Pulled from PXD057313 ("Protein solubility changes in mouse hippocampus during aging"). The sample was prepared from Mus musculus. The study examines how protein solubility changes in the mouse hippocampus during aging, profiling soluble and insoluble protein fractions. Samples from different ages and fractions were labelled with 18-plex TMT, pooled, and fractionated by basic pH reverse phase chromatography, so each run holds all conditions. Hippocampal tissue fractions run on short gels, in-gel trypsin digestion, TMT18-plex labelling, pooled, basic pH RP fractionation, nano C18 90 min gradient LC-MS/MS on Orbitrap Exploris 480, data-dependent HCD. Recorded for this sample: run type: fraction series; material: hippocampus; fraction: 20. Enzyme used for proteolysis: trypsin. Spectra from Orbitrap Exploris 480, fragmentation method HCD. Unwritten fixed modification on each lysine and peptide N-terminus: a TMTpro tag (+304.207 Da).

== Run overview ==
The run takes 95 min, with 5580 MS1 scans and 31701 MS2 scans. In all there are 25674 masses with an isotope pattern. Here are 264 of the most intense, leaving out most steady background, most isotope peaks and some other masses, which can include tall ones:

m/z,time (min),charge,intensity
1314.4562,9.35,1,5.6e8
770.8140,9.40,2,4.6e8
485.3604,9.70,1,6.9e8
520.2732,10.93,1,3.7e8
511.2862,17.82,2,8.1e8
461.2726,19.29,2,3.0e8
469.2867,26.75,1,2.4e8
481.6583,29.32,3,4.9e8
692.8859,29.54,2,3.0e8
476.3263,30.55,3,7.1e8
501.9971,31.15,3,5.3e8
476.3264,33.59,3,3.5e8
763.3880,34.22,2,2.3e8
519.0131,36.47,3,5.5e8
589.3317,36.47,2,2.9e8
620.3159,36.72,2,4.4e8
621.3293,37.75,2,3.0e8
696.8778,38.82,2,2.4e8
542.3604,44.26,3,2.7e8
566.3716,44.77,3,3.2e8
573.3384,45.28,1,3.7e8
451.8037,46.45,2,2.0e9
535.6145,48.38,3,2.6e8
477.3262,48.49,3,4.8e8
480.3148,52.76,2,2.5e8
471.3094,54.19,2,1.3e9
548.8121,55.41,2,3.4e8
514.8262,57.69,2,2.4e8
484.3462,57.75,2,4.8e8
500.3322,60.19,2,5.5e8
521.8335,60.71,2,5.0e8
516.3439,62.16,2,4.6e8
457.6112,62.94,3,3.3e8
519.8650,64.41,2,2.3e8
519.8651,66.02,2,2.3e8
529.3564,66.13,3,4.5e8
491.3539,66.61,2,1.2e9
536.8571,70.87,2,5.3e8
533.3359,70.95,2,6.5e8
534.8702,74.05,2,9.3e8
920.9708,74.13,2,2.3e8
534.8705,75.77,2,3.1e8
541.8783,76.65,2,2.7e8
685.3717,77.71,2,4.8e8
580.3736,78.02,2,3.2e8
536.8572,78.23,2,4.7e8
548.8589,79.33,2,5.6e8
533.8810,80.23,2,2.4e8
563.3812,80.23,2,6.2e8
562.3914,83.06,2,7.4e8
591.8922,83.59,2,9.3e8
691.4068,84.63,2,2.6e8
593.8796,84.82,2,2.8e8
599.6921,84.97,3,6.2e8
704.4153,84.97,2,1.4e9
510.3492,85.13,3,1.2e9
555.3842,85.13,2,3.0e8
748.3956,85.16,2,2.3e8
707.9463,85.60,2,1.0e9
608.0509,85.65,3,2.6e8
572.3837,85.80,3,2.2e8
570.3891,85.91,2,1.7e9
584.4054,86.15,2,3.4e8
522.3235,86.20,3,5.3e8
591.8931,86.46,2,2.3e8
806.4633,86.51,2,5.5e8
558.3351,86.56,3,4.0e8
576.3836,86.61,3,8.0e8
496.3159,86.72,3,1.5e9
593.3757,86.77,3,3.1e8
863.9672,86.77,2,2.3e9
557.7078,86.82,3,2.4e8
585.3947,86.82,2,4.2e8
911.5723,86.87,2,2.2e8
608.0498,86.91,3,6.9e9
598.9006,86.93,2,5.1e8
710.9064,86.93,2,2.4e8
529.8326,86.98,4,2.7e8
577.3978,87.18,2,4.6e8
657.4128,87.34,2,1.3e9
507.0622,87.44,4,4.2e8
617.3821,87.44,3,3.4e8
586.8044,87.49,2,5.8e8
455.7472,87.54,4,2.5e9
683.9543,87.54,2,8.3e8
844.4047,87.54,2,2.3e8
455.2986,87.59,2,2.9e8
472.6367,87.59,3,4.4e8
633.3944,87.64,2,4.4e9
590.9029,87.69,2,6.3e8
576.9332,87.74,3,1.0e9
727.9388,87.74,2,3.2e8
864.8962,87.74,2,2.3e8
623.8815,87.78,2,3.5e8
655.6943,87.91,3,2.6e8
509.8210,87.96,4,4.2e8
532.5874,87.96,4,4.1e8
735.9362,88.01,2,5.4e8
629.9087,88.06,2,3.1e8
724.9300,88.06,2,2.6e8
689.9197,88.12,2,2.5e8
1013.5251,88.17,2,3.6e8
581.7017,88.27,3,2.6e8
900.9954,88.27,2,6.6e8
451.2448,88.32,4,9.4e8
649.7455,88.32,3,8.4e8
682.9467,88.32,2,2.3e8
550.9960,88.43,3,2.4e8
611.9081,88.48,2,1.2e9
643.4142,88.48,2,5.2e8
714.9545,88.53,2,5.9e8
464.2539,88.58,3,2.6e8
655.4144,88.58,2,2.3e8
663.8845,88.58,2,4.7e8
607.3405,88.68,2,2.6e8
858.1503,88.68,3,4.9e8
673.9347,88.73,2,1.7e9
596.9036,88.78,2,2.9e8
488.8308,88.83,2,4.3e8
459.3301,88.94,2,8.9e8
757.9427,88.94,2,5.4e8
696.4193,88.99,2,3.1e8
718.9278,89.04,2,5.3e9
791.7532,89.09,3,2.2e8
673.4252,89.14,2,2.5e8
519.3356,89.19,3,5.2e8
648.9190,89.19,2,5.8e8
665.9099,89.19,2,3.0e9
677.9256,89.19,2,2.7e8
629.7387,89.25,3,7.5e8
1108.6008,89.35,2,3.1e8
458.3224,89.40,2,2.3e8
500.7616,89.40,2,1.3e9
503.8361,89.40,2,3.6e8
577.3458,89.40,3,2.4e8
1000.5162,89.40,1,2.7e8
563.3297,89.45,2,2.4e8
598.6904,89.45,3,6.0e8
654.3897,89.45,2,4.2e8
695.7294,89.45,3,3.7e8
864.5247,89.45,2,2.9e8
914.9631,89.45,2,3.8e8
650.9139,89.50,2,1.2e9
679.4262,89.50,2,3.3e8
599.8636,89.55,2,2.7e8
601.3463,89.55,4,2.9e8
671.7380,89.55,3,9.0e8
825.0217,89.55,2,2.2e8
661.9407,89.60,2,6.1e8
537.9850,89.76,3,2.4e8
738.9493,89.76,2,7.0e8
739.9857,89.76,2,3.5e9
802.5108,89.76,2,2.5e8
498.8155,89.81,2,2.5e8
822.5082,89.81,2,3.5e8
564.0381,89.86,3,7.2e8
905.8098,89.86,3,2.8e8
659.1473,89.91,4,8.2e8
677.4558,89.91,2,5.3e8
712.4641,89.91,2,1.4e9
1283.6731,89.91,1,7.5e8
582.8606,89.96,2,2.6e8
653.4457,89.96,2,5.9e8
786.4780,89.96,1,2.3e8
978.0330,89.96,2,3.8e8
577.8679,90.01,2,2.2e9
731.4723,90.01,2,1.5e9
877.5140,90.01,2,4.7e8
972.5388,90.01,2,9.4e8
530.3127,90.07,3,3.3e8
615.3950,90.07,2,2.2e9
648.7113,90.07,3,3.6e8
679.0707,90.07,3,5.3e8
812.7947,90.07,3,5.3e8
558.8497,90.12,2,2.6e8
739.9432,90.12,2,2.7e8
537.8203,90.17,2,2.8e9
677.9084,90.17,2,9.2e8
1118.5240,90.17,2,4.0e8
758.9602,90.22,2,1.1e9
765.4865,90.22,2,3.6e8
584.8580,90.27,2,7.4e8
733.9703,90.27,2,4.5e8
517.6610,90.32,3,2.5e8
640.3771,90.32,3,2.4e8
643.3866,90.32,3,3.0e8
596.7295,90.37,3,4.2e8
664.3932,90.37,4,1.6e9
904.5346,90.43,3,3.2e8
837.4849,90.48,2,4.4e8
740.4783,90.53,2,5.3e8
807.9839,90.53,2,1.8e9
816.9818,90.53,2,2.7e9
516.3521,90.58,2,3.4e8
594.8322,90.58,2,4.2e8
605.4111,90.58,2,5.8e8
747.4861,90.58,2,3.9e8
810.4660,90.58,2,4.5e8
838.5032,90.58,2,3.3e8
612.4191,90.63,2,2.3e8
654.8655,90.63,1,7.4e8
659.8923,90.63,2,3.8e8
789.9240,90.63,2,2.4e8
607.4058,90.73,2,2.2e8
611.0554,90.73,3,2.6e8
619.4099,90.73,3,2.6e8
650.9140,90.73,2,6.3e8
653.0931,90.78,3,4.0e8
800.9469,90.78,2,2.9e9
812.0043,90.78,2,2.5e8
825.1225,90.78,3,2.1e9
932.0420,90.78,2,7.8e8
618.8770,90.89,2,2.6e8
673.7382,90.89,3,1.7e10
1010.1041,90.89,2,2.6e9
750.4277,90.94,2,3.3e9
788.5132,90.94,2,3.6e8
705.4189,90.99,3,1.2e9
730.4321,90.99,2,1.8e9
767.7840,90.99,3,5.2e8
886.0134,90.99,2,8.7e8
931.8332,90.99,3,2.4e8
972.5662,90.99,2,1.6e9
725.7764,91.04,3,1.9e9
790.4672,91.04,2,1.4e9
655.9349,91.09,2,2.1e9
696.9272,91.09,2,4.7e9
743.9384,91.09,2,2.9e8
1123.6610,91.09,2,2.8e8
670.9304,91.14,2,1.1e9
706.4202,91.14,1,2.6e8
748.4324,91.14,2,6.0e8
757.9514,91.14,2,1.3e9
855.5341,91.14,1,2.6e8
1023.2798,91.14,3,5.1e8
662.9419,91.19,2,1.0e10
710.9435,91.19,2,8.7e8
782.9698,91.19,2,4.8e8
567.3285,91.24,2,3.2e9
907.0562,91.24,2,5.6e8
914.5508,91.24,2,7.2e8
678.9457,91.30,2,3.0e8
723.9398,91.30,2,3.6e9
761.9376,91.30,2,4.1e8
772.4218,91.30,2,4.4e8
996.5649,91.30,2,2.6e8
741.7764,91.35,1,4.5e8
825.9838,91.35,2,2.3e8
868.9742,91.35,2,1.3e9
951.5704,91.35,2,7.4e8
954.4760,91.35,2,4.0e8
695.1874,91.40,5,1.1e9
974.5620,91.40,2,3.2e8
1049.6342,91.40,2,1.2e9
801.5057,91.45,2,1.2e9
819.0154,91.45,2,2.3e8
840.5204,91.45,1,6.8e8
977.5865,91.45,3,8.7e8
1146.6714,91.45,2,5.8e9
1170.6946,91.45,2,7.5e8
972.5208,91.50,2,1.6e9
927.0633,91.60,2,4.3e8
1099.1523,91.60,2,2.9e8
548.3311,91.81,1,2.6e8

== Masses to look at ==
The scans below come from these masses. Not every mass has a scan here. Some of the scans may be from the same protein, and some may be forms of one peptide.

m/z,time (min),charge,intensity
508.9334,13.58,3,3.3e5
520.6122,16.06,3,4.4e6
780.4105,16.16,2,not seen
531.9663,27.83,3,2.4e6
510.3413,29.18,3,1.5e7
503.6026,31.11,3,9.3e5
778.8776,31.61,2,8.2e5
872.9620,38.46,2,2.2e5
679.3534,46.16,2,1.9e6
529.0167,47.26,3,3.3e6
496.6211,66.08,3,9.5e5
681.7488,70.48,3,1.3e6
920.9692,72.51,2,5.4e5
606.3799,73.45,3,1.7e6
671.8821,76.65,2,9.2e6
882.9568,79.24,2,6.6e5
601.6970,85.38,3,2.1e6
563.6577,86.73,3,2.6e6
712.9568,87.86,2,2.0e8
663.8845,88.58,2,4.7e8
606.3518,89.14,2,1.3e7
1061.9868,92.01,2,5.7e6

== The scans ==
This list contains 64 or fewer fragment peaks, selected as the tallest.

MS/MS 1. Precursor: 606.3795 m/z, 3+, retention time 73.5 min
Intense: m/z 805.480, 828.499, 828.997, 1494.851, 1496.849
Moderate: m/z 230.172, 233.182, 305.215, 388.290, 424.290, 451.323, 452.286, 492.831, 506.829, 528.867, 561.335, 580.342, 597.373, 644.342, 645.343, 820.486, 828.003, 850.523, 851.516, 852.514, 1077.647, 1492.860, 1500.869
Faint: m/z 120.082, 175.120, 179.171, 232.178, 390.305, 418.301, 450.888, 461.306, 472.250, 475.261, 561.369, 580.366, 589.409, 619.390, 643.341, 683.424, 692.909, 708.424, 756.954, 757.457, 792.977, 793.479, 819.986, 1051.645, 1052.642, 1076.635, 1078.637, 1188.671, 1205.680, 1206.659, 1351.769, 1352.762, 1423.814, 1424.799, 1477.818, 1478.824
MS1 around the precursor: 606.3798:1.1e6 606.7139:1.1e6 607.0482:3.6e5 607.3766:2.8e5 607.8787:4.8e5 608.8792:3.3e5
Best candidate: FQKPQEK [near certain, 99%]
Source protein: Laminin subunit alpha-1 (Lama1, P19137)
Ion assignments: 805.480 (y(4)+), 305.215 (cleaved tag), 451.323 (y(1)+), 506.829 (b(3)++), 452.286 (b(1)+), 580.342 (b(2)+), 424.290 (a(1)+), 580.366 (y(2)+), 708.424 (y(3)+), 619.390 (b(5)++), 120.082 (F immonium), 683.424 (y(6)++)

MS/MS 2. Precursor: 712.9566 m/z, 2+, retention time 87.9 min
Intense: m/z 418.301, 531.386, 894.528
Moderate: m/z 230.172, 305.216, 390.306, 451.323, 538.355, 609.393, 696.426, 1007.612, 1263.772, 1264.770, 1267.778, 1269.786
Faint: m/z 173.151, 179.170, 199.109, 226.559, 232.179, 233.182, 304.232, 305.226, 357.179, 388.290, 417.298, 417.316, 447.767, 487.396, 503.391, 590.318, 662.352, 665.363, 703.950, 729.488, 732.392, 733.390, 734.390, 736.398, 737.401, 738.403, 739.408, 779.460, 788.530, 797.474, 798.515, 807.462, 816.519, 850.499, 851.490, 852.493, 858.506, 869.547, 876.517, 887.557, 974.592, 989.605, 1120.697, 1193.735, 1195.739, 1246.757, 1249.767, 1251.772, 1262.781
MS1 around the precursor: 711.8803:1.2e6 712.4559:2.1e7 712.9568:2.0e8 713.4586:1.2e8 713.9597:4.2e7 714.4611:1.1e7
Best candidate: IIPTSASK [near certain, 99%]
Source protein: Vesicle-associated membrane protein-associated protein B (Vapb, Q9QY76)
Ion assignments: 894.528 (y(6)+), 418.301 (b(1)+), 531.386 (b(2)+), 390.306 (a(1)+), 1007.612 (y(7)+), 305.216 (cleaved tag), 696.426 (y(4)+), 538.355 (y(2)+), 451.323 (y(1)+), 609.393 (y(3)+), 503.391 (a(2)+), 797.474 (y(5)+), 816.519 (b(5)+), 729.488 (b(4)+), 876.517 (y(6)-H2O+), 887.557 (b(6)+), 974.592 (b(7)+), 869.547 (b(6)-H2O+), 779.460 (y(5)-H2O+), 989.605 (y(7)-H2O+), 798.515 (b(5)-H2O+), 357.179 (PTSA internal), 199.109 (PT internal), 703.950 (precursor-H2O++), 447.767 (y(6)++), 788.530 (a(5)+)

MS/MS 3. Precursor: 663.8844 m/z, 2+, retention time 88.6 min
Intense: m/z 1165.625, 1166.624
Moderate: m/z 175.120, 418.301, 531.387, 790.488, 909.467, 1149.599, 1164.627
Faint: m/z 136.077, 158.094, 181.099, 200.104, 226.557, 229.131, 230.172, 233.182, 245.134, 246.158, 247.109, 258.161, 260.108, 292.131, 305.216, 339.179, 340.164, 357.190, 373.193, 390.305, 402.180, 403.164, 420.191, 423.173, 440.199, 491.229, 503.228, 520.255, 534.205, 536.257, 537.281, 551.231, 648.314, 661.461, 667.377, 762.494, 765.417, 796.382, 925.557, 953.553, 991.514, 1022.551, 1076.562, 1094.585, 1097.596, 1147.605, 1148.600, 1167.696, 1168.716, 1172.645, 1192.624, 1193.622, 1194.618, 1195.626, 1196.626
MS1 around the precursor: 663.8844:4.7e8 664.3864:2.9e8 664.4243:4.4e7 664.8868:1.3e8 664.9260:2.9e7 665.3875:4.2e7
Best candidate: ILMQYQAR [near certain, 99%]
Source protein: Ras/Rap GTPase-activating protein SynGAP (Syngap1, F6SEU4)
Ion assignments: 175.120 (y(1)+), 909.467 (y(7)+), 790.488 (b(4)+), 418.301 (b(1)+), 531.387 (b(2)+), 136.077 (Y immonium), 390.305 (a(1)+), 796.382 (y(6)+), 373.193 (LMQ internal), 953.553 (b(5)+), 423.173 (MQY internal), 246.158 (y(2)+), 762.494 (a(4)+), 305.216 (cleaved tag), 229.131 (y(2)-NH3+), 158.094 (y(1)-NH3+), 537.281 (y(4)+), 357.190 (y(3)-NH3+), 536.257 (LMQY internal), 648.314 (y(5)-NH3+), 520.255 (y(4)-NH3+), 420.191 (QYQ internal), 925.557 (a(5)+), 491.229 (QYQA internal), 551.231 (MQYQ internal)

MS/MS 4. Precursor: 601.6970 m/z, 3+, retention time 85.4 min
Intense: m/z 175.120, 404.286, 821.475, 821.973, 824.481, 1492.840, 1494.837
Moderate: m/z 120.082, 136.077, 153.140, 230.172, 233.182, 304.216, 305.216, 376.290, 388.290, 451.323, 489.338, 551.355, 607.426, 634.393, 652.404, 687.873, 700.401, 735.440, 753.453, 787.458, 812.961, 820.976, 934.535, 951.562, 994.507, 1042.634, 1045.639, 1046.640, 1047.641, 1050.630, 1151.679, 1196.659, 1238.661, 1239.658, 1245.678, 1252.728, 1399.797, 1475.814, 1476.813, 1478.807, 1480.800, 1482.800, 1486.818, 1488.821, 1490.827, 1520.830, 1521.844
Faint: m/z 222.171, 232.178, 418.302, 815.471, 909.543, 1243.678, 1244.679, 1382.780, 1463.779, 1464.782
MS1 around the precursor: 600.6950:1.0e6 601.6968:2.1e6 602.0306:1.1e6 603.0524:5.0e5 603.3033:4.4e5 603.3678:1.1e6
Best candidate: VFTTVGSAEKR [near certain, 99%]
Source protein: Fatty acid synthase (Fasn, P19096)
Ion assignments: 175.120 (y(1)+), 404.286 (b(1)+), 1399.797 (y(10)+), 951.562 (y(6)+), 305.216 (cleaved tag), 1252.728 (y(9)+), 700.401 (y(10)++), 753.453 (b(4)+), 1151.679 (y(8)+), 1050.630 (y(7)+), 304.216 (y(2)++), 551.355 (b(2)+), 120.082 (F immonium), 652.404 (b(3)+), 607.426 (y(2)+), 376.290 (a(1)+), 735.440 (b(4)-H2O+), 934.535 (y(6)-NH3+), 1196.659 (b(9)+), 634.393 (b(3)-H2O+), 1382.780 (y(10)-NH3+), 909.543 (b(6)+)

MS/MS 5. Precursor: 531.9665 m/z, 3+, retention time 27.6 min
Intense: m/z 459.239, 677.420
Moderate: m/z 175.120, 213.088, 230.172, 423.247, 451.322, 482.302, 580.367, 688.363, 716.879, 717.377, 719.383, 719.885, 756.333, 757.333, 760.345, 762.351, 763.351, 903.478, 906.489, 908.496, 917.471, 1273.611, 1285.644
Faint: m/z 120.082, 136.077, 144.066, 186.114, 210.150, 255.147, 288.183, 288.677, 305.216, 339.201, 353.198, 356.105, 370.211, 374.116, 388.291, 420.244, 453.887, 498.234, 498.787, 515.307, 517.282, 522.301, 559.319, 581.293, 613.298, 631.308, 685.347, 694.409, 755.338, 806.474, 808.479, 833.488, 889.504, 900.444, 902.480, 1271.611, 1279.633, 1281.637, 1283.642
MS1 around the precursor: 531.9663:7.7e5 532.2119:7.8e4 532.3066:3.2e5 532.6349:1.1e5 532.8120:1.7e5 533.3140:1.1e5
Best candidate: DREPDPEK [near certain, 99%]
Source protein: Synaptotagmin-13 (Syt13, Q9EQT6)
Ion assignments: 459.239 (b(5)++), 677.420 (y(3)+), 451.322 (y(1)+), 917.471 (b(5)+), 688.363 (b(3)-NH3+), 580.367 (y(2)+), 305.216 (cleaved tag), 498.234 (REPD internal), 353.198 (b(3)++), 900.444 (b(5)-NH3+), 420.244 (b(1)+), 288.677 (b(2)++), 559.319 (b(2)-NH3+), 889.504 (y(5)+)

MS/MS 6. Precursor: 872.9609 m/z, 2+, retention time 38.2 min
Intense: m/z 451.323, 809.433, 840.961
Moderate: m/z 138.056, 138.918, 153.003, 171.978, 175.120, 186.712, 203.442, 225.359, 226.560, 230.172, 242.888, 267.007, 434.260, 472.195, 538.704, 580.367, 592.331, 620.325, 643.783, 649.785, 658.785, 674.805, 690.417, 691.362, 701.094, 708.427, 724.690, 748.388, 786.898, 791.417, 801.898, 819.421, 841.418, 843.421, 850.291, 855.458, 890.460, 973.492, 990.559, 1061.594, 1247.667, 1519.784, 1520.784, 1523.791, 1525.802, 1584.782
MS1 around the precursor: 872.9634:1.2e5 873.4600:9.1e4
Best candidate: EGEAGAAM(ox)QEK [near certain, 99%]
Source protein: Testis-specific Y-encoded-like protein 4 (Tspyl4, Q8VD63)
Ion assignments: 840.961 (precursor-CH4SO++), 451.323 (y(1)+), 620.325 (b(3)+), 819.421 (b(6)+), 434.260 (b(1)+), 748.388 (b(5)+), 890.460 (b(7)+), 691.362 (b(4)+), 973.492 (b(8)-CH4SO+), 580.367 (y(2)+), 990.559 (y(7)-CH4SO+), 690.417 (y(3)-H2O+), 855.458 (y(4)+), 1247.667 (y(10)-CH4SO+), 592.331 (a(3)+), 1061.594 (y(8)-CH4SO+), 708.427 (y(3)+)

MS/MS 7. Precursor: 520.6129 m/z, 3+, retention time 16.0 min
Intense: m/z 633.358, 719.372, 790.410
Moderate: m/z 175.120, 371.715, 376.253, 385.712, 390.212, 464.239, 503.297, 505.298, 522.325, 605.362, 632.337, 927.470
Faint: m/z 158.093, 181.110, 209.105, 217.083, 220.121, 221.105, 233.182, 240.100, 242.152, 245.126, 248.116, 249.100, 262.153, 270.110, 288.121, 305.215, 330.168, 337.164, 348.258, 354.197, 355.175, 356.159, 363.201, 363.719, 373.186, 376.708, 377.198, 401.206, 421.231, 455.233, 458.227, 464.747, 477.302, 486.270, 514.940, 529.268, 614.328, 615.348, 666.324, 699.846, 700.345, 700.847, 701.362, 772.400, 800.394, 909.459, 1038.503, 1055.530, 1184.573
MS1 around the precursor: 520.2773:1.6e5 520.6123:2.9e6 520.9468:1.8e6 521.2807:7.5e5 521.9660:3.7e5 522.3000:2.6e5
Best candidate: AEQHASELQSR [near certain, 99%]
Source protein: Laminin subunit alpha-1 (Lama1, P19137)
Ion assignments: 633.358 (b(3)+), 719.372 (y(6)+), 790.410 (y(7)+), 505.298 (b(2)+), 503.297 (y(4)+), 385.712 (b(4)++), 927.470 (y(8)+), 605.362 (a(3)+), 376.253 (b(1)+), 175.120 (y(1)+), 632.337 (y(5)+), 390.212 (y(3)+), 464.239 (y(8)++), 772.400 (y(7)-H2O+), 209.105 (HA internal), 262.153 (y(2)+), 421.231 (b(5)++), 477.302 (a(2)+), 158.093 (y(1)-NH3+), 529.268 (b(7)++), 701.362 (y(6)-H2O+), 377.198 (b(4)-NH3++), 217.083 (SE internal), 373.186 (y(3)-NH3+), 464.747 (b(6)++), 288.121 (ASE internal), 1038.503 (y(9)-NH3+), 1055.530 (y(9)+), 348.258 (a(1)+), 330.168 (SEL internal), 245.126 (y(2)-NH3+), 181.110 (HA-CO internal), 376.708 (b(4)-H2O++), 1184.573 (y(10)+), 305.215 (cleaved tag), 242.152 (LQ internal), 270.110 (ASE-H2O internal), 486.270 (y(4)-NH3+), 615.348 (b(3)-H2O+), 909.459 (y(8)-H2O+), 337.164 (QHA internal), 614.328 (y(5)-H2O+), 401.206 (ASEL internal), 455.233 (y(8)-H2O++), 458.227 (SELQ internal), 514.940 (precursor-NH3+++)

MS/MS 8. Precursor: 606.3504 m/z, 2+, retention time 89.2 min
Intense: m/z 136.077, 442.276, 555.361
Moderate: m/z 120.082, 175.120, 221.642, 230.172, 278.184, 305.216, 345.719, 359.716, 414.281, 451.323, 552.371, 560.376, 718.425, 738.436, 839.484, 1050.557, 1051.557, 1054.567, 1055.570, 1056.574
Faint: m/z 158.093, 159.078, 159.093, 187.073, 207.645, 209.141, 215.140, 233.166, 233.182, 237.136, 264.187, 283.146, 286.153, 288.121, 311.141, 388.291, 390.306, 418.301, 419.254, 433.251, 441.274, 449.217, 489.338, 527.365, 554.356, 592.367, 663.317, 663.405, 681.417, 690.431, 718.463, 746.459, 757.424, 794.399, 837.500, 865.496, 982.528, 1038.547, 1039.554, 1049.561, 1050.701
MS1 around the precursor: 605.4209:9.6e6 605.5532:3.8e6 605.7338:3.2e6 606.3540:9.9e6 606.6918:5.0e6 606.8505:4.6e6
Best candidate: LAAWYQR [very likely, 95%]
Source protein: Glutathione S-transferase theta-1 (Gstt1, Q64471)
Ion assignments: 136.077 (Y immonium), 175.120 (y(1)+), 305.216 (cleaved tag), 560.376 (b(3)+), 159.093 (W immonium), 418.301 (b(1)+), 746.459 (b(4)+), 489.338 (b(2)+), 794.399 (y(6)+), 449.217 (y(3)-NH3+), 286.153 (y(2)-NH3+), 158.093 (y(1)-NH3+), 390.306 (a(1)+), 718.463 (a(4)+)

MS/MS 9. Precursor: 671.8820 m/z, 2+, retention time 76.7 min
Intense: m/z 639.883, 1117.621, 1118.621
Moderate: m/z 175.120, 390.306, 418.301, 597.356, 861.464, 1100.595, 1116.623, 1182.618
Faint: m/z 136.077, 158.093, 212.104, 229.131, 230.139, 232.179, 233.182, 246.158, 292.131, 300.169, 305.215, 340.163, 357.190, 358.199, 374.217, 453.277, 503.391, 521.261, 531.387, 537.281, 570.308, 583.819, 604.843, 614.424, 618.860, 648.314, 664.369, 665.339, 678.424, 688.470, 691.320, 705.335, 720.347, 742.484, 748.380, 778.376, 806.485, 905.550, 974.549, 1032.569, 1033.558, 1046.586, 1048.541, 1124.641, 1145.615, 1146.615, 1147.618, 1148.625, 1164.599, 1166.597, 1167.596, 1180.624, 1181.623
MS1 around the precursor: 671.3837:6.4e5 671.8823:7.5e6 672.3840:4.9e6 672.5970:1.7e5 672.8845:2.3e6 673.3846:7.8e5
Compared with scan 3, this peptide measures about 16.00 Da heavier. The peaks in common include scan 3's b(1)+, b(2)+, y(1)+, y(2)+ and y(4)+. Shifted by that mass: that scan's b(4)+ to 806.485.
Best candidate: ILM(ox)QYQAR [near certain, 99%]
Source protein: Ras/Rap GTPase-activating protein SynGAP (Syngap1, F6SEU4)
Ion assignments: 639.883 (precursor-CH4SO++), 390.306 (a(1)+), 175.120 (y(1)+), 418.301 (b(1)+), 861.464 (y(7)-CH4SO+), 531.387 (b(2)+), 136.077 (Y immonium), 742.484 (b(4)-CH4SO+), 648.314 (y(5)-NH3+), 678.424 (b(3)+), 665.339 (y(5)+), 614.424 (b(3)-CH4SO+), 748.380 (y(6)-CH4SO+), 806.485 (b(4)+), 503.391 (a(2)+), 305.215 (cleaved tag), 158.093 (y(1)-NH3+), 905.550 (b(5)-CH4SO+), 537.281 (y(4)+), 229.131 (y(2)-NH3+), 246.158 (y(2)+), 374.217 (y(3)+), 357.190 (y(3)-NH3+)

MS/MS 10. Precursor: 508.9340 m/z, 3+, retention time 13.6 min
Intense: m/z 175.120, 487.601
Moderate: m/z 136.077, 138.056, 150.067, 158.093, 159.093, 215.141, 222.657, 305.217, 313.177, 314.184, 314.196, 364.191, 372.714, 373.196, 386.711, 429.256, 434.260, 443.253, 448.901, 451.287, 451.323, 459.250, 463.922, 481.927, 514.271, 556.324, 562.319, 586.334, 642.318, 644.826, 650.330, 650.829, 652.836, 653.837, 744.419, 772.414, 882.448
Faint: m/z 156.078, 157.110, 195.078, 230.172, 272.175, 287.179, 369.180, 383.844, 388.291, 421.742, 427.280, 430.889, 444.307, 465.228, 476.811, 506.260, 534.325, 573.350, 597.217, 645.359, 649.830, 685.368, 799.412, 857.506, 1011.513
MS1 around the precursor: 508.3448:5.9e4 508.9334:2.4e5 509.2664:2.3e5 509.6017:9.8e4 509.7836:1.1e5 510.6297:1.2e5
Best candidate: EQM(ox)NEELRR [near certain, 99%]
Source protein: Potassium voltage-gated channel subfamily B member 2 (Kcnb2, A6H8H5)
Ion assignments: 487.601 (precursor-CH4SO+++), 175.120 (y(1)+), 434.260 (b(1)+), 562.319 (b(2)+), 222.657 (y(3)++), 305.217 (cleaved tag), 556.324 (y(4)-NH3+), 314.196 (y(2)-NH3+), 158.093 (y(1)-NH3+), 427.280 (y(3)-NH3+), 799.412 (y(6)-NH3+), 157.110 (y(1)-H2O+), 444.307 (y(3)+), 645.359 (b(3)-CH4SO+), 685.368 (y(5)-NH3+), 534.325 (a(2)+), 287.179 (y(4)++), 573.350 (y(4)+)

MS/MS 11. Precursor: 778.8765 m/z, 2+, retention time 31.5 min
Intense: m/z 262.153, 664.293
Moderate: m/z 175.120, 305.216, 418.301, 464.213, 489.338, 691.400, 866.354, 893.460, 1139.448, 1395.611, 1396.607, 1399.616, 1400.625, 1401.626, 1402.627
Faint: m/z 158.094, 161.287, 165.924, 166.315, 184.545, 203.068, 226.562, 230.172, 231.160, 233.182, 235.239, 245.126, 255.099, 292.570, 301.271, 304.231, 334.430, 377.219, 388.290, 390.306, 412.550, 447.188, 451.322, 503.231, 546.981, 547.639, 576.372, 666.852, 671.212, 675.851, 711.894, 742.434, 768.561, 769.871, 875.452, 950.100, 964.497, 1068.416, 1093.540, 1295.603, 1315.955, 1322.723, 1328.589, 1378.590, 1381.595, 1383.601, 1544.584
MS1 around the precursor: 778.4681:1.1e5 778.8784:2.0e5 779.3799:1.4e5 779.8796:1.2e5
Best candidate: LASDSDAESDSR [near certain, 99%]
Source protein: MAP kinase-activating death domain protein (Madd, Q80U28)
Ion assignments: 262.153 (y(2)+), 664.293 (y(6)+), 866.354 (y(8)+), 418.301 (b(1)+), 893.460 (b(6)+), 489.338 (b(2)+), 175.120 (y(1)+), 1139.448 (y(11)+), 305.216 (cleaved tag), 464.213 (y(4)+), 691.400 (b(4)+), 964.497 (b(7)+), 390.306 (a(1)+), 1295.603 (b(10)+), 1093.540 (b(8)+), 1068.416 (y(10)+), 158.094 (y(1)-NH3+), 245.126 (y(2)-NH3+), 875.452 (b(6)-H2O+), 447.188 (y(4)-NH3+), 576.372 (b(3)+), 203.068 (SD internal), 769.871 (precursor-H2O++)

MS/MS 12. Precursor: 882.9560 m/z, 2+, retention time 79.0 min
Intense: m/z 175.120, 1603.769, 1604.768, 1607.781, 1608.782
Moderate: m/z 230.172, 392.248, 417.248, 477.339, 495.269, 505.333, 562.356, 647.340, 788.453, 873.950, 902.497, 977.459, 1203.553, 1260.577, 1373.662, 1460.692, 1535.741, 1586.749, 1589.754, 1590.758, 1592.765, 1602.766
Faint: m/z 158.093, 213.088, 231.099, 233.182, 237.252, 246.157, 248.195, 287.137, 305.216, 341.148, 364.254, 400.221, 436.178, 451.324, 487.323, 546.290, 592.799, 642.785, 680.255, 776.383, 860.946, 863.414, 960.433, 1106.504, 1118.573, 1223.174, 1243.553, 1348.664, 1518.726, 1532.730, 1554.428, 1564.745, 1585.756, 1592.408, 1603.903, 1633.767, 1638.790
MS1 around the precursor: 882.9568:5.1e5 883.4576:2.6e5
Best candidate: SLGPENSETELER [near certain, 99%]
Source protein: Shootin-1 (Shtn1, Q8K2Q9)
Ion assignments: 175.120 (y(1)+), 1260.577 (y(11)+), 392.248 (b(1)+), 505.333 (b(2)+), 1203.553 (y(10)+), 562.356 (b(3)+), 1373.662 (y(12)+), 977.459 (y(8)+), 417.248 (y(3)+), 647.340 (y(5)+), 788.453 (b(5)+), 477.339 (a(2)+), 902.497 (b(6)+), 873.950 (precursor-H2O++), 776.383 (y(6)+), 1348.664 (b(10)+), 364.254 (a(1)+), 1118.573 (b(8)+), 960.433 (y(8)-NH3+), 400.221 (y(3)-NH3+), 863.414 (y(7)+), 287.137 (y(2)-NH3+), 1106.504 (y(9)+), 305.216 (cleaved tag), 487.323 (b(2)-H2O+), 213.088 (ET-H2O internal), 231.099 (ET internal), 1243.553 (y(11)-NH3+), 546.290 (y(4)+), 341.148 (PEN internal), 158.093 (y(1)-NH3+)

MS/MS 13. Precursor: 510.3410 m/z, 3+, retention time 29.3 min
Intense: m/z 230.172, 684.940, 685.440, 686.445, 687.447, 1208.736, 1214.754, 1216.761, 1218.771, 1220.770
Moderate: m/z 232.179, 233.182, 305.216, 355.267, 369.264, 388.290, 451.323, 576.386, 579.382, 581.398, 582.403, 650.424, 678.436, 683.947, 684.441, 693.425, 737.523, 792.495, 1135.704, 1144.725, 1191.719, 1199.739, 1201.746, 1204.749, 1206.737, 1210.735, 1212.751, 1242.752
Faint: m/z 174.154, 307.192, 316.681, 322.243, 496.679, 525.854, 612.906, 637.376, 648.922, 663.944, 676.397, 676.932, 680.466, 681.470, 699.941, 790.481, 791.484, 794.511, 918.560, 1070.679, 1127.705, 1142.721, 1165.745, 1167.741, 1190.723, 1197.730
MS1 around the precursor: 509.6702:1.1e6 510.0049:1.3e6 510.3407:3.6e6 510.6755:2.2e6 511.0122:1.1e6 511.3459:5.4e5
Best candidate: KVAGGGK [likely, 80%]
Source protein: Testis-specific Y-encoded-like protein 4 (Tspyl4, Q8VD63), if the peptide is right
Ion assignments: 305.216 (cleaved tag), 451.323 (y(1)+), 693.425 (y(5)+), 792.495 (y(6)+), 369.264 (b(1)++), 737.523 (b(1)+), 676.397 (y(5)-NH3+)

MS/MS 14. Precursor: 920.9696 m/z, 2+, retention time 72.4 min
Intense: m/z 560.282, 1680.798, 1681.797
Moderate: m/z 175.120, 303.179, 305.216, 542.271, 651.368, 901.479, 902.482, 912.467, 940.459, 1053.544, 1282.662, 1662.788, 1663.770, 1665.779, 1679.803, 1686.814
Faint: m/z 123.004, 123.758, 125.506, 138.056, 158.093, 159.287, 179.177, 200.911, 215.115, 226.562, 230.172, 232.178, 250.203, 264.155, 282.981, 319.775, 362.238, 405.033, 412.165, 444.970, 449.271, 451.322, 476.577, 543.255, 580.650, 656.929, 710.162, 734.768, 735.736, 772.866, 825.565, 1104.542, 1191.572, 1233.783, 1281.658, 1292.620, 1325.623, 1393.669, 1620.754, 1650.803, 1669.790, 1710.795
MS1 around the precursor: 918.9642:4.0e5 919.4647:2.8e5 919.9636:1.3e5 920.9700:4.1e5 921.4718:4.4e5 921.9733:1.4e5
Best candidate: GSTTSSDLIDQEAGR [near certain, 99%]
Source protein: Synaptotagmin-like protein 5 (Sytl5, Q80T23)
Ion assignments: 560.282 (y(5)+), 902.482 (y(8)+ iso1), 901.479 (y(8)+), 940.459 (b(7)+), 175.120 (y(1)+), 912.467 (a(7)+), 303.179 (y(3)+), 305.216 (cleaved tag), 651.368 (b(4)+), 1053.544 (b(8)+), 542.271 (y(5)-H2O+), 449.271 (b(2)+), 158.093 (y(1)-NH3+), 1281.658 (b(10)+), 362.238 (b(1)+), 543.255 (y(5)-NH3+), 215.115 (y(2)-NH3+)

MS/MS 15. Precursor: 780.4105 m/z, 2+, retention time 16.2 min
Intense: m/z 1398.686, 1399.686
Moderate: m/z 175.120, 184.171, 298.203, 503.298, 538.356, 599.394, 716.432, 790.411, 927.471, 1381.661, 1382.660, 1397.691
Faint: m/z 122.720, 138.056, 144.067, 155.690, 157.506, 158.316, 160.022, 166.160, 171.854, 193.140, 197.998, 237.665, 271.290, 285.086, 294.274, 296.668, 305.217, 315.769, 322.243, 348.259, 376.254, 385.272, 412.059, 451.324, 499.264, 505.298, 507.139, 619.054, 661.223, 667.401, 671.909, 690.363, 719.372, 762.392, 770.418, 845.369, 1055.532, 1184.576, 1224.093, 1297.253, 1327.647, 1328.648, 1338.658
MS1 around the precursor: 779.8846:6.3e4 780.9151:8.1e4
Same neutral mass as scan 7, in a different charge state and at about the same time. Recurring here: scan 7's b(2)+, y(1)+, y(4)+, y(6)+, y(7)+, y(8)+, y(9)+ and y(10)+.
Best candidate: AEQHASELQSR [near certain, 99%]
Source protein: Laminin subunit alpha-1 (Lama1, P19137)
Ion assignments: 175.120 (y(1)+), 790.411 (y(7)+), 503.298 (y(4)+), 927.471 (y(8)+), 376.254 (b(1)+), 719.372 (y(6)+), 1055.532 (y(9)+), 1184.576 (y(10)+), 305.217 (cleaved tag), 770.418 (b(4)+), 505.298 (b(2)+), 348.259 (a(1)+)

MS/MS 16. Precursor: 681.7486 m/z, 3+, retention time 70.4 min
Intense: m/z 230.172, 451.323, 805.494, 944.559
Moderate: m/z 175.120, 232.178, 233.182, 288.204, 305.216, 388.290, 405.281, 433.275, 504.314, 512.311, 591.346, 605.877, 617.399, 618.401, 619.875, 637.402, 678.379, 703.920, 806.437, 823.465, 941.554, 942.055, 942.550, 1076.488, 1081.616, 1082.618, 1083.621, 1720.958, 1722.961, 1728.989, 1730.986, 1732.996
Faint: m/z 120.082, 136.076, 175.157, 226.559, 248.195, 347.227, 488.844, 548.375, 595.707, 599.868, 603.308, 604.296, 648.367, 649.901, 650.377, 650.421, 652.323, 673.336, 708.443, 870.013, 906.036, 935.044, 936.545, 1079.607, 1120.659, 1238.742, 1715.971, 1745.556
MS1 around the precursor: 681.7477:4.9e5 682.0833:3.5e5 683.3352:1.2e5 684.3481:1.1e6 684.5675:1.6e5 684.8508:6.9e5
Best candidate: QASSQKPAWK [near certain, 99%]
Source protein: Integrin-linked kinase-associated serine/threonine phosphatase 2C (Ilkap, Q8R0F6)
Ion assignments: 805.494 (y(4)+), 451.323 (y(1)+), 619.875 (b(6)++), 637.402 (y(2)+), 305.216 (cleaved tag), 433.275 (b(1)+), 504.314 (b(2)+), 591.346 (b(3)+), 806.437 (b(5)+), 678.379 (b(4)+), 703.920 (b(8)++), 405.281 (a(1)+), 708.443 (y(3)+), 1238.742 (b(6)+)

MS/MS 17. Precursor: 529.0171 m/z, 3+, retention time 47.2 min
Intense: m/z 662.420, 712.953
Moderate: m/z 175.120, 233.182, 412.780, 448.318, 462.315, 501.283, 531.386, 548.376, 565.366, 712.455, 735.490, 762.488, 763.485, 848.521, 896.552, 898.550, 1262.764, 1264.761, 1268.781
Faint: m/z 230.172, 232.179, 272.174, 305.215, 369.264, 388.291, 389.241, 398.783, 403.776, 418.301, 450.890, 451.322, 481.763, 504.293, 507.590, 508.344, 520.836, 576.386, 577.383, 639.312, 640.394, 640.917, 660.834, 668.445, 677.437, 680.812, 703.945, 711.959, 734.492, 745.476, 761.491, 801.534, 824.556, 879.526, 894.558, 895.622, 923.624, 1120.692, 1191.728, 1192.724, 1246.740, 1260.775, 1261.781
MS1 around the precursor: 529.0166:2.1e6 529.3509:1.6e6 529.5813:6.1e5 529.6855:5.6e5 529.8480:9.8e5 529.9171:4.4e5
Best candidate: KSVPGGK [near certain, 99%]
Source protein: Ras/Rap GTPase-activating protein SynGAP (Syngap1, F6SEU4)
Ion assignments: 662.420 (y(4)+), 462.315 (b(3)++), 412.780 (b(2)++), 565.366 (y(3)+), 848.521 (y(6)+), 761.491 (y(5)+), 451.322 (y(1)+), 305.215 (cleaved tag), 508.344 (y(2)+), 895.622 (a(3)+), 824.556 (b(2)+), 369.264 (b(1)++), 923.624 (b(3)+), 403.776 (b(2)-H2O++)

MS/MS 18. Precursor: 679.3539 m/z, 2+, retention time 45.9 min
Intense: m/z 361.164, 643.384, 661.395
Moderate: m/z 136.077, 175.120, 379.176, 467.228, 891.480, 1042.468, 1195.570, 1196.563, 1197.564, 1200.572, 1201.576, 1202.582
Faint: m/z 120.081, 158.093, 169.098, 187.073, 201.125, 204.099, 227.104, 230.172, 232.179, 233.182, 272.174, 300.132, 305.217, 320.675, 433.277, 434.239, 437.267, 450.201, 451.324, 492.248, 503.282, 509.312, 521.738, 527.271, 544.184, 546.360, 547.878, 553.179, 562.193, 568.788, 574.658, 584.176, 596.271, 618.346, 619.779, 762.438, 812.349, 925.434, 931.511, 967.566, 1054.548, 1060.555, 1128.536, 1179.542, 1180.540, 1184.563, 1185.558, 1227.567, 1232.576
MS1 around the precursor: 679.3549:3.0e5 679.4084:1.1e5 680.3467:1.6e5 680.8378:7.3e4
Best candidate: QLSEEYER [near certain, 99%]
Source protein: STAGA complex 65 subunit gamma (Supt7l, Q9CZV5)
Ion assignments: 175.120 (y(1)+), 136.077 (Y immonium), 891.480 (b(5)+), 467.228 (y(3)+), 762.438 (b(4)+), 433.277 (b(1)+), 596.271 (y(4)+), 158.093 (y(1)-NH3+), 305.217 (cleaved tag), 546.360 (b(2)+), 925.434 (y(7)+), 812.349 (y(6)+), 1054.548 (b(6)+), 450.201 (y(3)-NH3+)

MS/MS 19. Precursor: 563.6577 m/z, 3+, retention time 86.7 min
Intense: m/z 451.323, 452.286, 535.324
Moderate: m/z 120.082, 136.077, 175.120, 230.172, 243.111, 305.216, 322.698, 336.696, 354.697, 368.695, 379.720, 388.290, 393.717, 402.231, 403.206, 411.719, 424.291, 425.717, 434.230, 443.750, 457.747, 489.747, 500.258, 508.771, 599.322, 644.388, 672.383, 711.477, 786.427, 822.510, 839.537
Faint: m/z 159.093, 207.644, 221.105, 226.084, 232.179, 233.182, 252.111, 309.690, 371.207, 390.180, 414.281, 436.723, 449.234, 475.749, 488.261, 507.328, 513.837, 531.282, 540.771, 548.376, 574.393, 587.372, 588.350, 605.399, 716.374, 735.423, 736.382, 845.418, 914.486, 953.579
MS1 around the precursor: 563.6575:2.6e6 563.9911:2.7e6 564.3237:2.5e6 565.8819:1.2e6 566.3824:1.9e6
Best candidate: FM(ox)HNQFLK [near certain, 99%]
Source protein: MAP kinase-activating death domain protein (Madd, Q80U28)
Ion assignments: 451.323 (y(1)+), 535.324 (b(2)-CH4SO+), 452.286 (b(1)+), 711.477 (y(3)+), 599.322 (b(2)+), 424.291 (a(1)+), 425.717 (b(4)++), 305.216 (cleaved tag), 120.082 (F immonium), 489.747 (b(5)++), 672.383 (b(3)-CH4SO+), 822.510 (y(4)-NH3+), 368.695 (b(3)++), 243.111 (NQ internal), 839.537 (y(4)+), 786.427 (b(4)-CH4SO+), 736.382 (b(3)+), 252.111 (HN internal), 953.579 (y(5)+), 390.180 (NQF internal), 914.486 (b(5)-CH4SO+)

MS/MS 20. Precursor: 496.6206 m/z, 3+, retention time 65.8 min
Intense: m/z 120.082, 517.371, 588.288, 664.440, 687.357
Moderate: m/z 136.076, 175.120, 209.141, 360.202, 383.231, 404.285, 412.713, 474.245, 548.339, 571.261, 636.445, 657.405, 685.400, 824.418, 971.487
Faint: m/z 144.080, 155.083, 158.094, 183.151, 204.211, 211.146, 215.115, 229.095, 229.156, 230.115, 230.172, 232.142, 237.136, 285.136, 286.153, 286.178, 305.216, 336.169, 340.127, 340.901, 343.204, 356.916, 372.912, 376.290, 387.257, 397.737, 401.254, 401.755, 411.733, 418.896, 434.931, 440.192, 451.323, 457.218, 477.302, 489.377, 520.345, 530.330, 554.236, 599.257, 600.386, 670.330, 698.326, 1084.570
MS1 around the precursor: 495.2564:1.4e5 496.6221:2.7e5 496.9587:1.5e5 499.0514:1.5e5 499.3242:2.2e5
Best candidate: VLFHVNNGAGR [near certain, 99%]
Source protein: Laminin subunit alpha-1 (Lama1, P19137)
Ion assignments: 664.440 (b(3)+), 588.288 (y(6)+), 517.371 (b(2)+), 687.357 (y(7)+), 120.082 (F immonium), 404.285 (b(1)+), 824.418 (y(8)+), 175.120 (y(1)+), 636.445 (a(3)+), 474.245 (y(5)+), 571.261 (y(6)-NH3+), 360.202 (y(4)+), 412.713 (y(8)++), 209.141 (HV-CO internal), 971.487 (y(9)+), 305.216 (cleaved tag), 376.290 (a(1)+), 237.136 (HV internal), 1084.570 (y(10)+), 401.755 (b(4)++ iso1), 401.254 (b(4)++), 158.094 (y(1)-NH3+), 457.218 (y(5)-NH3+), 215.115 (y(2)-NH3+), 489.377 (a(2)+), 232.142 (y(2)+), 670.330 (y(7)-NH3+), 285.136 (FH internal), 229.095 (NN internal), 286.153 (y(3)-NH3+)

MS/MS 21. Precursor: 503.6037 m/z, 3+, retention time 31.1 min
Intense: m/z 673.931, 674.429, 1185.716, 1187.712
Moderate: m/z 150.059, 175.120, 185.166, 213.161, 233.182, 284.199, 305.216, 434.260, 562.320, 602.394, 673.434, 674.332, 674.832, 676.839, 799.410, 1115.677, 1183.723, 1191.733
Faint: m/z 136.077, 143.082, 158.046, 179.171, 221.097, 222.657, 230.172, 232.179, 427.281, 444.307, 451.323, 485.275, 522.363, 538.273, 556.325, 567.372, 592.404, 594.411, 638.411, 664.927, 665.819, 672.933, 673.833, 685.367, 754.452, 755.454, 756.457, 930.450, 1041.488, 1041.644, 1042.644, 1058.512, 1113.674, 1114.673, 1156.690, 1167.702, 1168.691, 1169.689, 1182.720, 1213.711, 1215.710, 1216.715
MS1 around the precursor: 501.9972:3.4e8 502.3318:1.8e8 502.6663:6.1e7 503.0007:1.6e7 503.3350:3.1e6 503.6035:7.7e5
Against scan 10, the neutral mass is about 15.99 Da lighter. The peaks in common include scan 10's b(1)+, b(2)+, y(1)+, y(3)+ and y(3)++.
Best candidate: EQMNEELRR [very likely, 90%]
Source protein: Potassium voltage-gated channel subfamily B member 2 (Kcnb2, A6H8H5)
Ion assignments: 175.120 (y(1)+), 562.320 (b(2)+), 434.260 (b(1)+), 305.216 (cleaved tag), 799.410 (y(6)-NH3+), 538.273 (y(8)++), 930.450 (y(7)-NH3+), 1058.512 (y(8)-NH3+), 222.657 (y(3)++), 427.281 (y(3)-NH3+), 556.325 (y(4)-NH3+), 685.367 (y(5)-NH3+), 444.307 (y(3)+)

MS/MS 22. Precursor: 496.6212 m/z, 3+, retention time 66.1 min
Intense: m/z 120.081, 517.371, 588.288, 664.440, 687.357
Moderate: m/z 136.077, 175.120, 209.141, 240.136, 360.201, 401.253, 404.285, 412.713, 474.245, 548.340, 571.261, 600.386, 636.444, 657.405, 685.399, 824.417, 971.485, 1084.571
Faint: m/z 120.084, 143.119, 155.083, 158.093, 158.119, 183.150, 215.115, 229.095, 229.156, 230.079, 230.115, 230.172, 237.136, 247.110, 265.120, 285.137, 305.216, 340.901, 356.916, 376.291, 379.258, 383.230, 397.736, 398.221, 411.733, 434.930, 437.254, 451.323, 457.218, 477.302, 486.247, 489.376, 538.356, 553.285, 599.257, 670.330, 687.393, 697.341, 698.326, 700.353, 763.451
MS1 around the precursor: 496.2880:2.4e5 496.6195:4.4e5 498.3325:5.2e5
Same precursor as scan 20 and at about the same time. The peaks in common include scan 20's y(4)+, y(5)+, y(6)+, y(7)+, y(8)+, y(8)++, y(9)+ and y(10)+.
Best candidate: VLFHVNNGAGR [near certain, 99%]
Source protein: Laminin subunit alpha-1 (Lama1, P19137)
Ion assignments: 664.440 (b(3)+), 588.288 (y(6)+), 517.371 (b(2)+), 120.081 (F immonium), 687.357 (y(7)+), 404.285 (b(1)+), 175.120 (y(1)+), 824.417 (y(8)+), 636.444 (a(3)+), 474.245 (y(5)+), 571.261 (y(6)-NH3+), 401.253 (b(4)++), 360.201 (y(4)+), 971.485 (y(9)+), 1084.571 (y(10)+), 209.141 (HV-CO internal), 412.713 (y(8)++), 376.291 (a(1)+), 305.216 (cleaved tag), 158.093 (y(1)-NH3+), 457.218 (y(5)-NH3+), 215.115 (y(2)-NH3+), 486.247 (y(9)++), 489.376 (a(2)+), 229.095 (NN internal), 398.221 (LFH internal), 670.330 (y(7)-NH3+), 285.137 (FH internal), 237.136 (HV internal)

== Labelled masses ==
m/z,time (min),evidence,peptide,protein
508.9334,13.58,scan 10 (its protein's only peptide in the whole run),EQM(ox)NEELRR,Kcnb2 (rests on one peptide)
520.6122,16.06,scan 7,AEQHASELQSR,Lama1
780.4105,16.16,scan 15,AEQHASELQSR,Lama1
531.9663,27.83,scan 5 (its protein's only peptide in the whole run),DREPDPEK,Syt13 (rests on one peptide)
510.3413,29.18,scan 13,KVAGGGK (uncertain),"Tspyl4, if the peptide is right"
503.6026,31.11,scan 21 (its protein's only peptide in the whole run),EQMNEELRR,Kcnb2 (rests on one peptide)
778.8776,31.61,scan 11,LASDSDAESDSR,Madd
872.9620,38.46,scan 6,EGEAGAAM(ox)QEK,Tspyl4
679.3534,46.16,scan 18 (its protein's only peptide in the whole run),QLSEEYER,Supt7l (rests on one peptide)
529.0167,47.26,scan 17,KSVPGGK,Syngap1
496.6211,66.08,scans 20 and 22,VLFHVNNGAGR,Lama1
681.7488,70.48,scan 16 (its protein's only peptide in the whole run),QASSQKPAWK,Ilkap (rests on one peptide)
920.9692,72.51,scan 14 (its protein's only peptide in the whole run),GSTTSSDLIDQEAGR,Sytl5 (rests on one peptide)
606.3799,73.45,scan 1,FQKPQEK,Lama1
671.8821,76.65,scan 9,ILM(ox)QYQAR,Syngap1
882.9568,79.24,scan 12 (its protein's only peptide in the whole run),SLGPENSETELER,Shtn1 (rests on one peptide)
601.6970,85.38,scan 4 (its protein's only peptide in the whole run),VFTTVGSAEKR,Fasn (rests on one peptide)
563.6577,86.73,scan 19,FM(ox)HNQFLK,Madd
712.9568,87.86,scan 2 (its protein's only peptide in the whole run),IIPTSASK,Vapb (rests on one peptide)
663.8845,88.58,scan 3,ILMQYQAR,Syngap1
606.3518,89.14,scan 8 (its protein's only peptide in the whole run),LAAWYQR,Gstt1 (rests on one peptide)
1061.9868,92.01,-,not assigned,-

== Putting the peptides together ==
- Scans 1, 7, 15, 20 and 22: 3 peptides of Laminin subunit alpha-1 (Lama1, P19137). These scans cover residues 1744-1750, 1878-1888 and 2957-2967 of its 3083 residues.
- Scans 3, 9 and 17: 2 peptides of Ras/Rap GTPase-activating protein SynGAP (Syngap1, F6SEU4). These scans cover residues 108-114 and 1230-1237 of its 1340 residues.
- Scans 11 and 19: 2 peptides of MAP kinase-activating death domain protein (Madd, Q80U28). These scans cover residues 815-826 and 1566-1573 of its 1577 residues.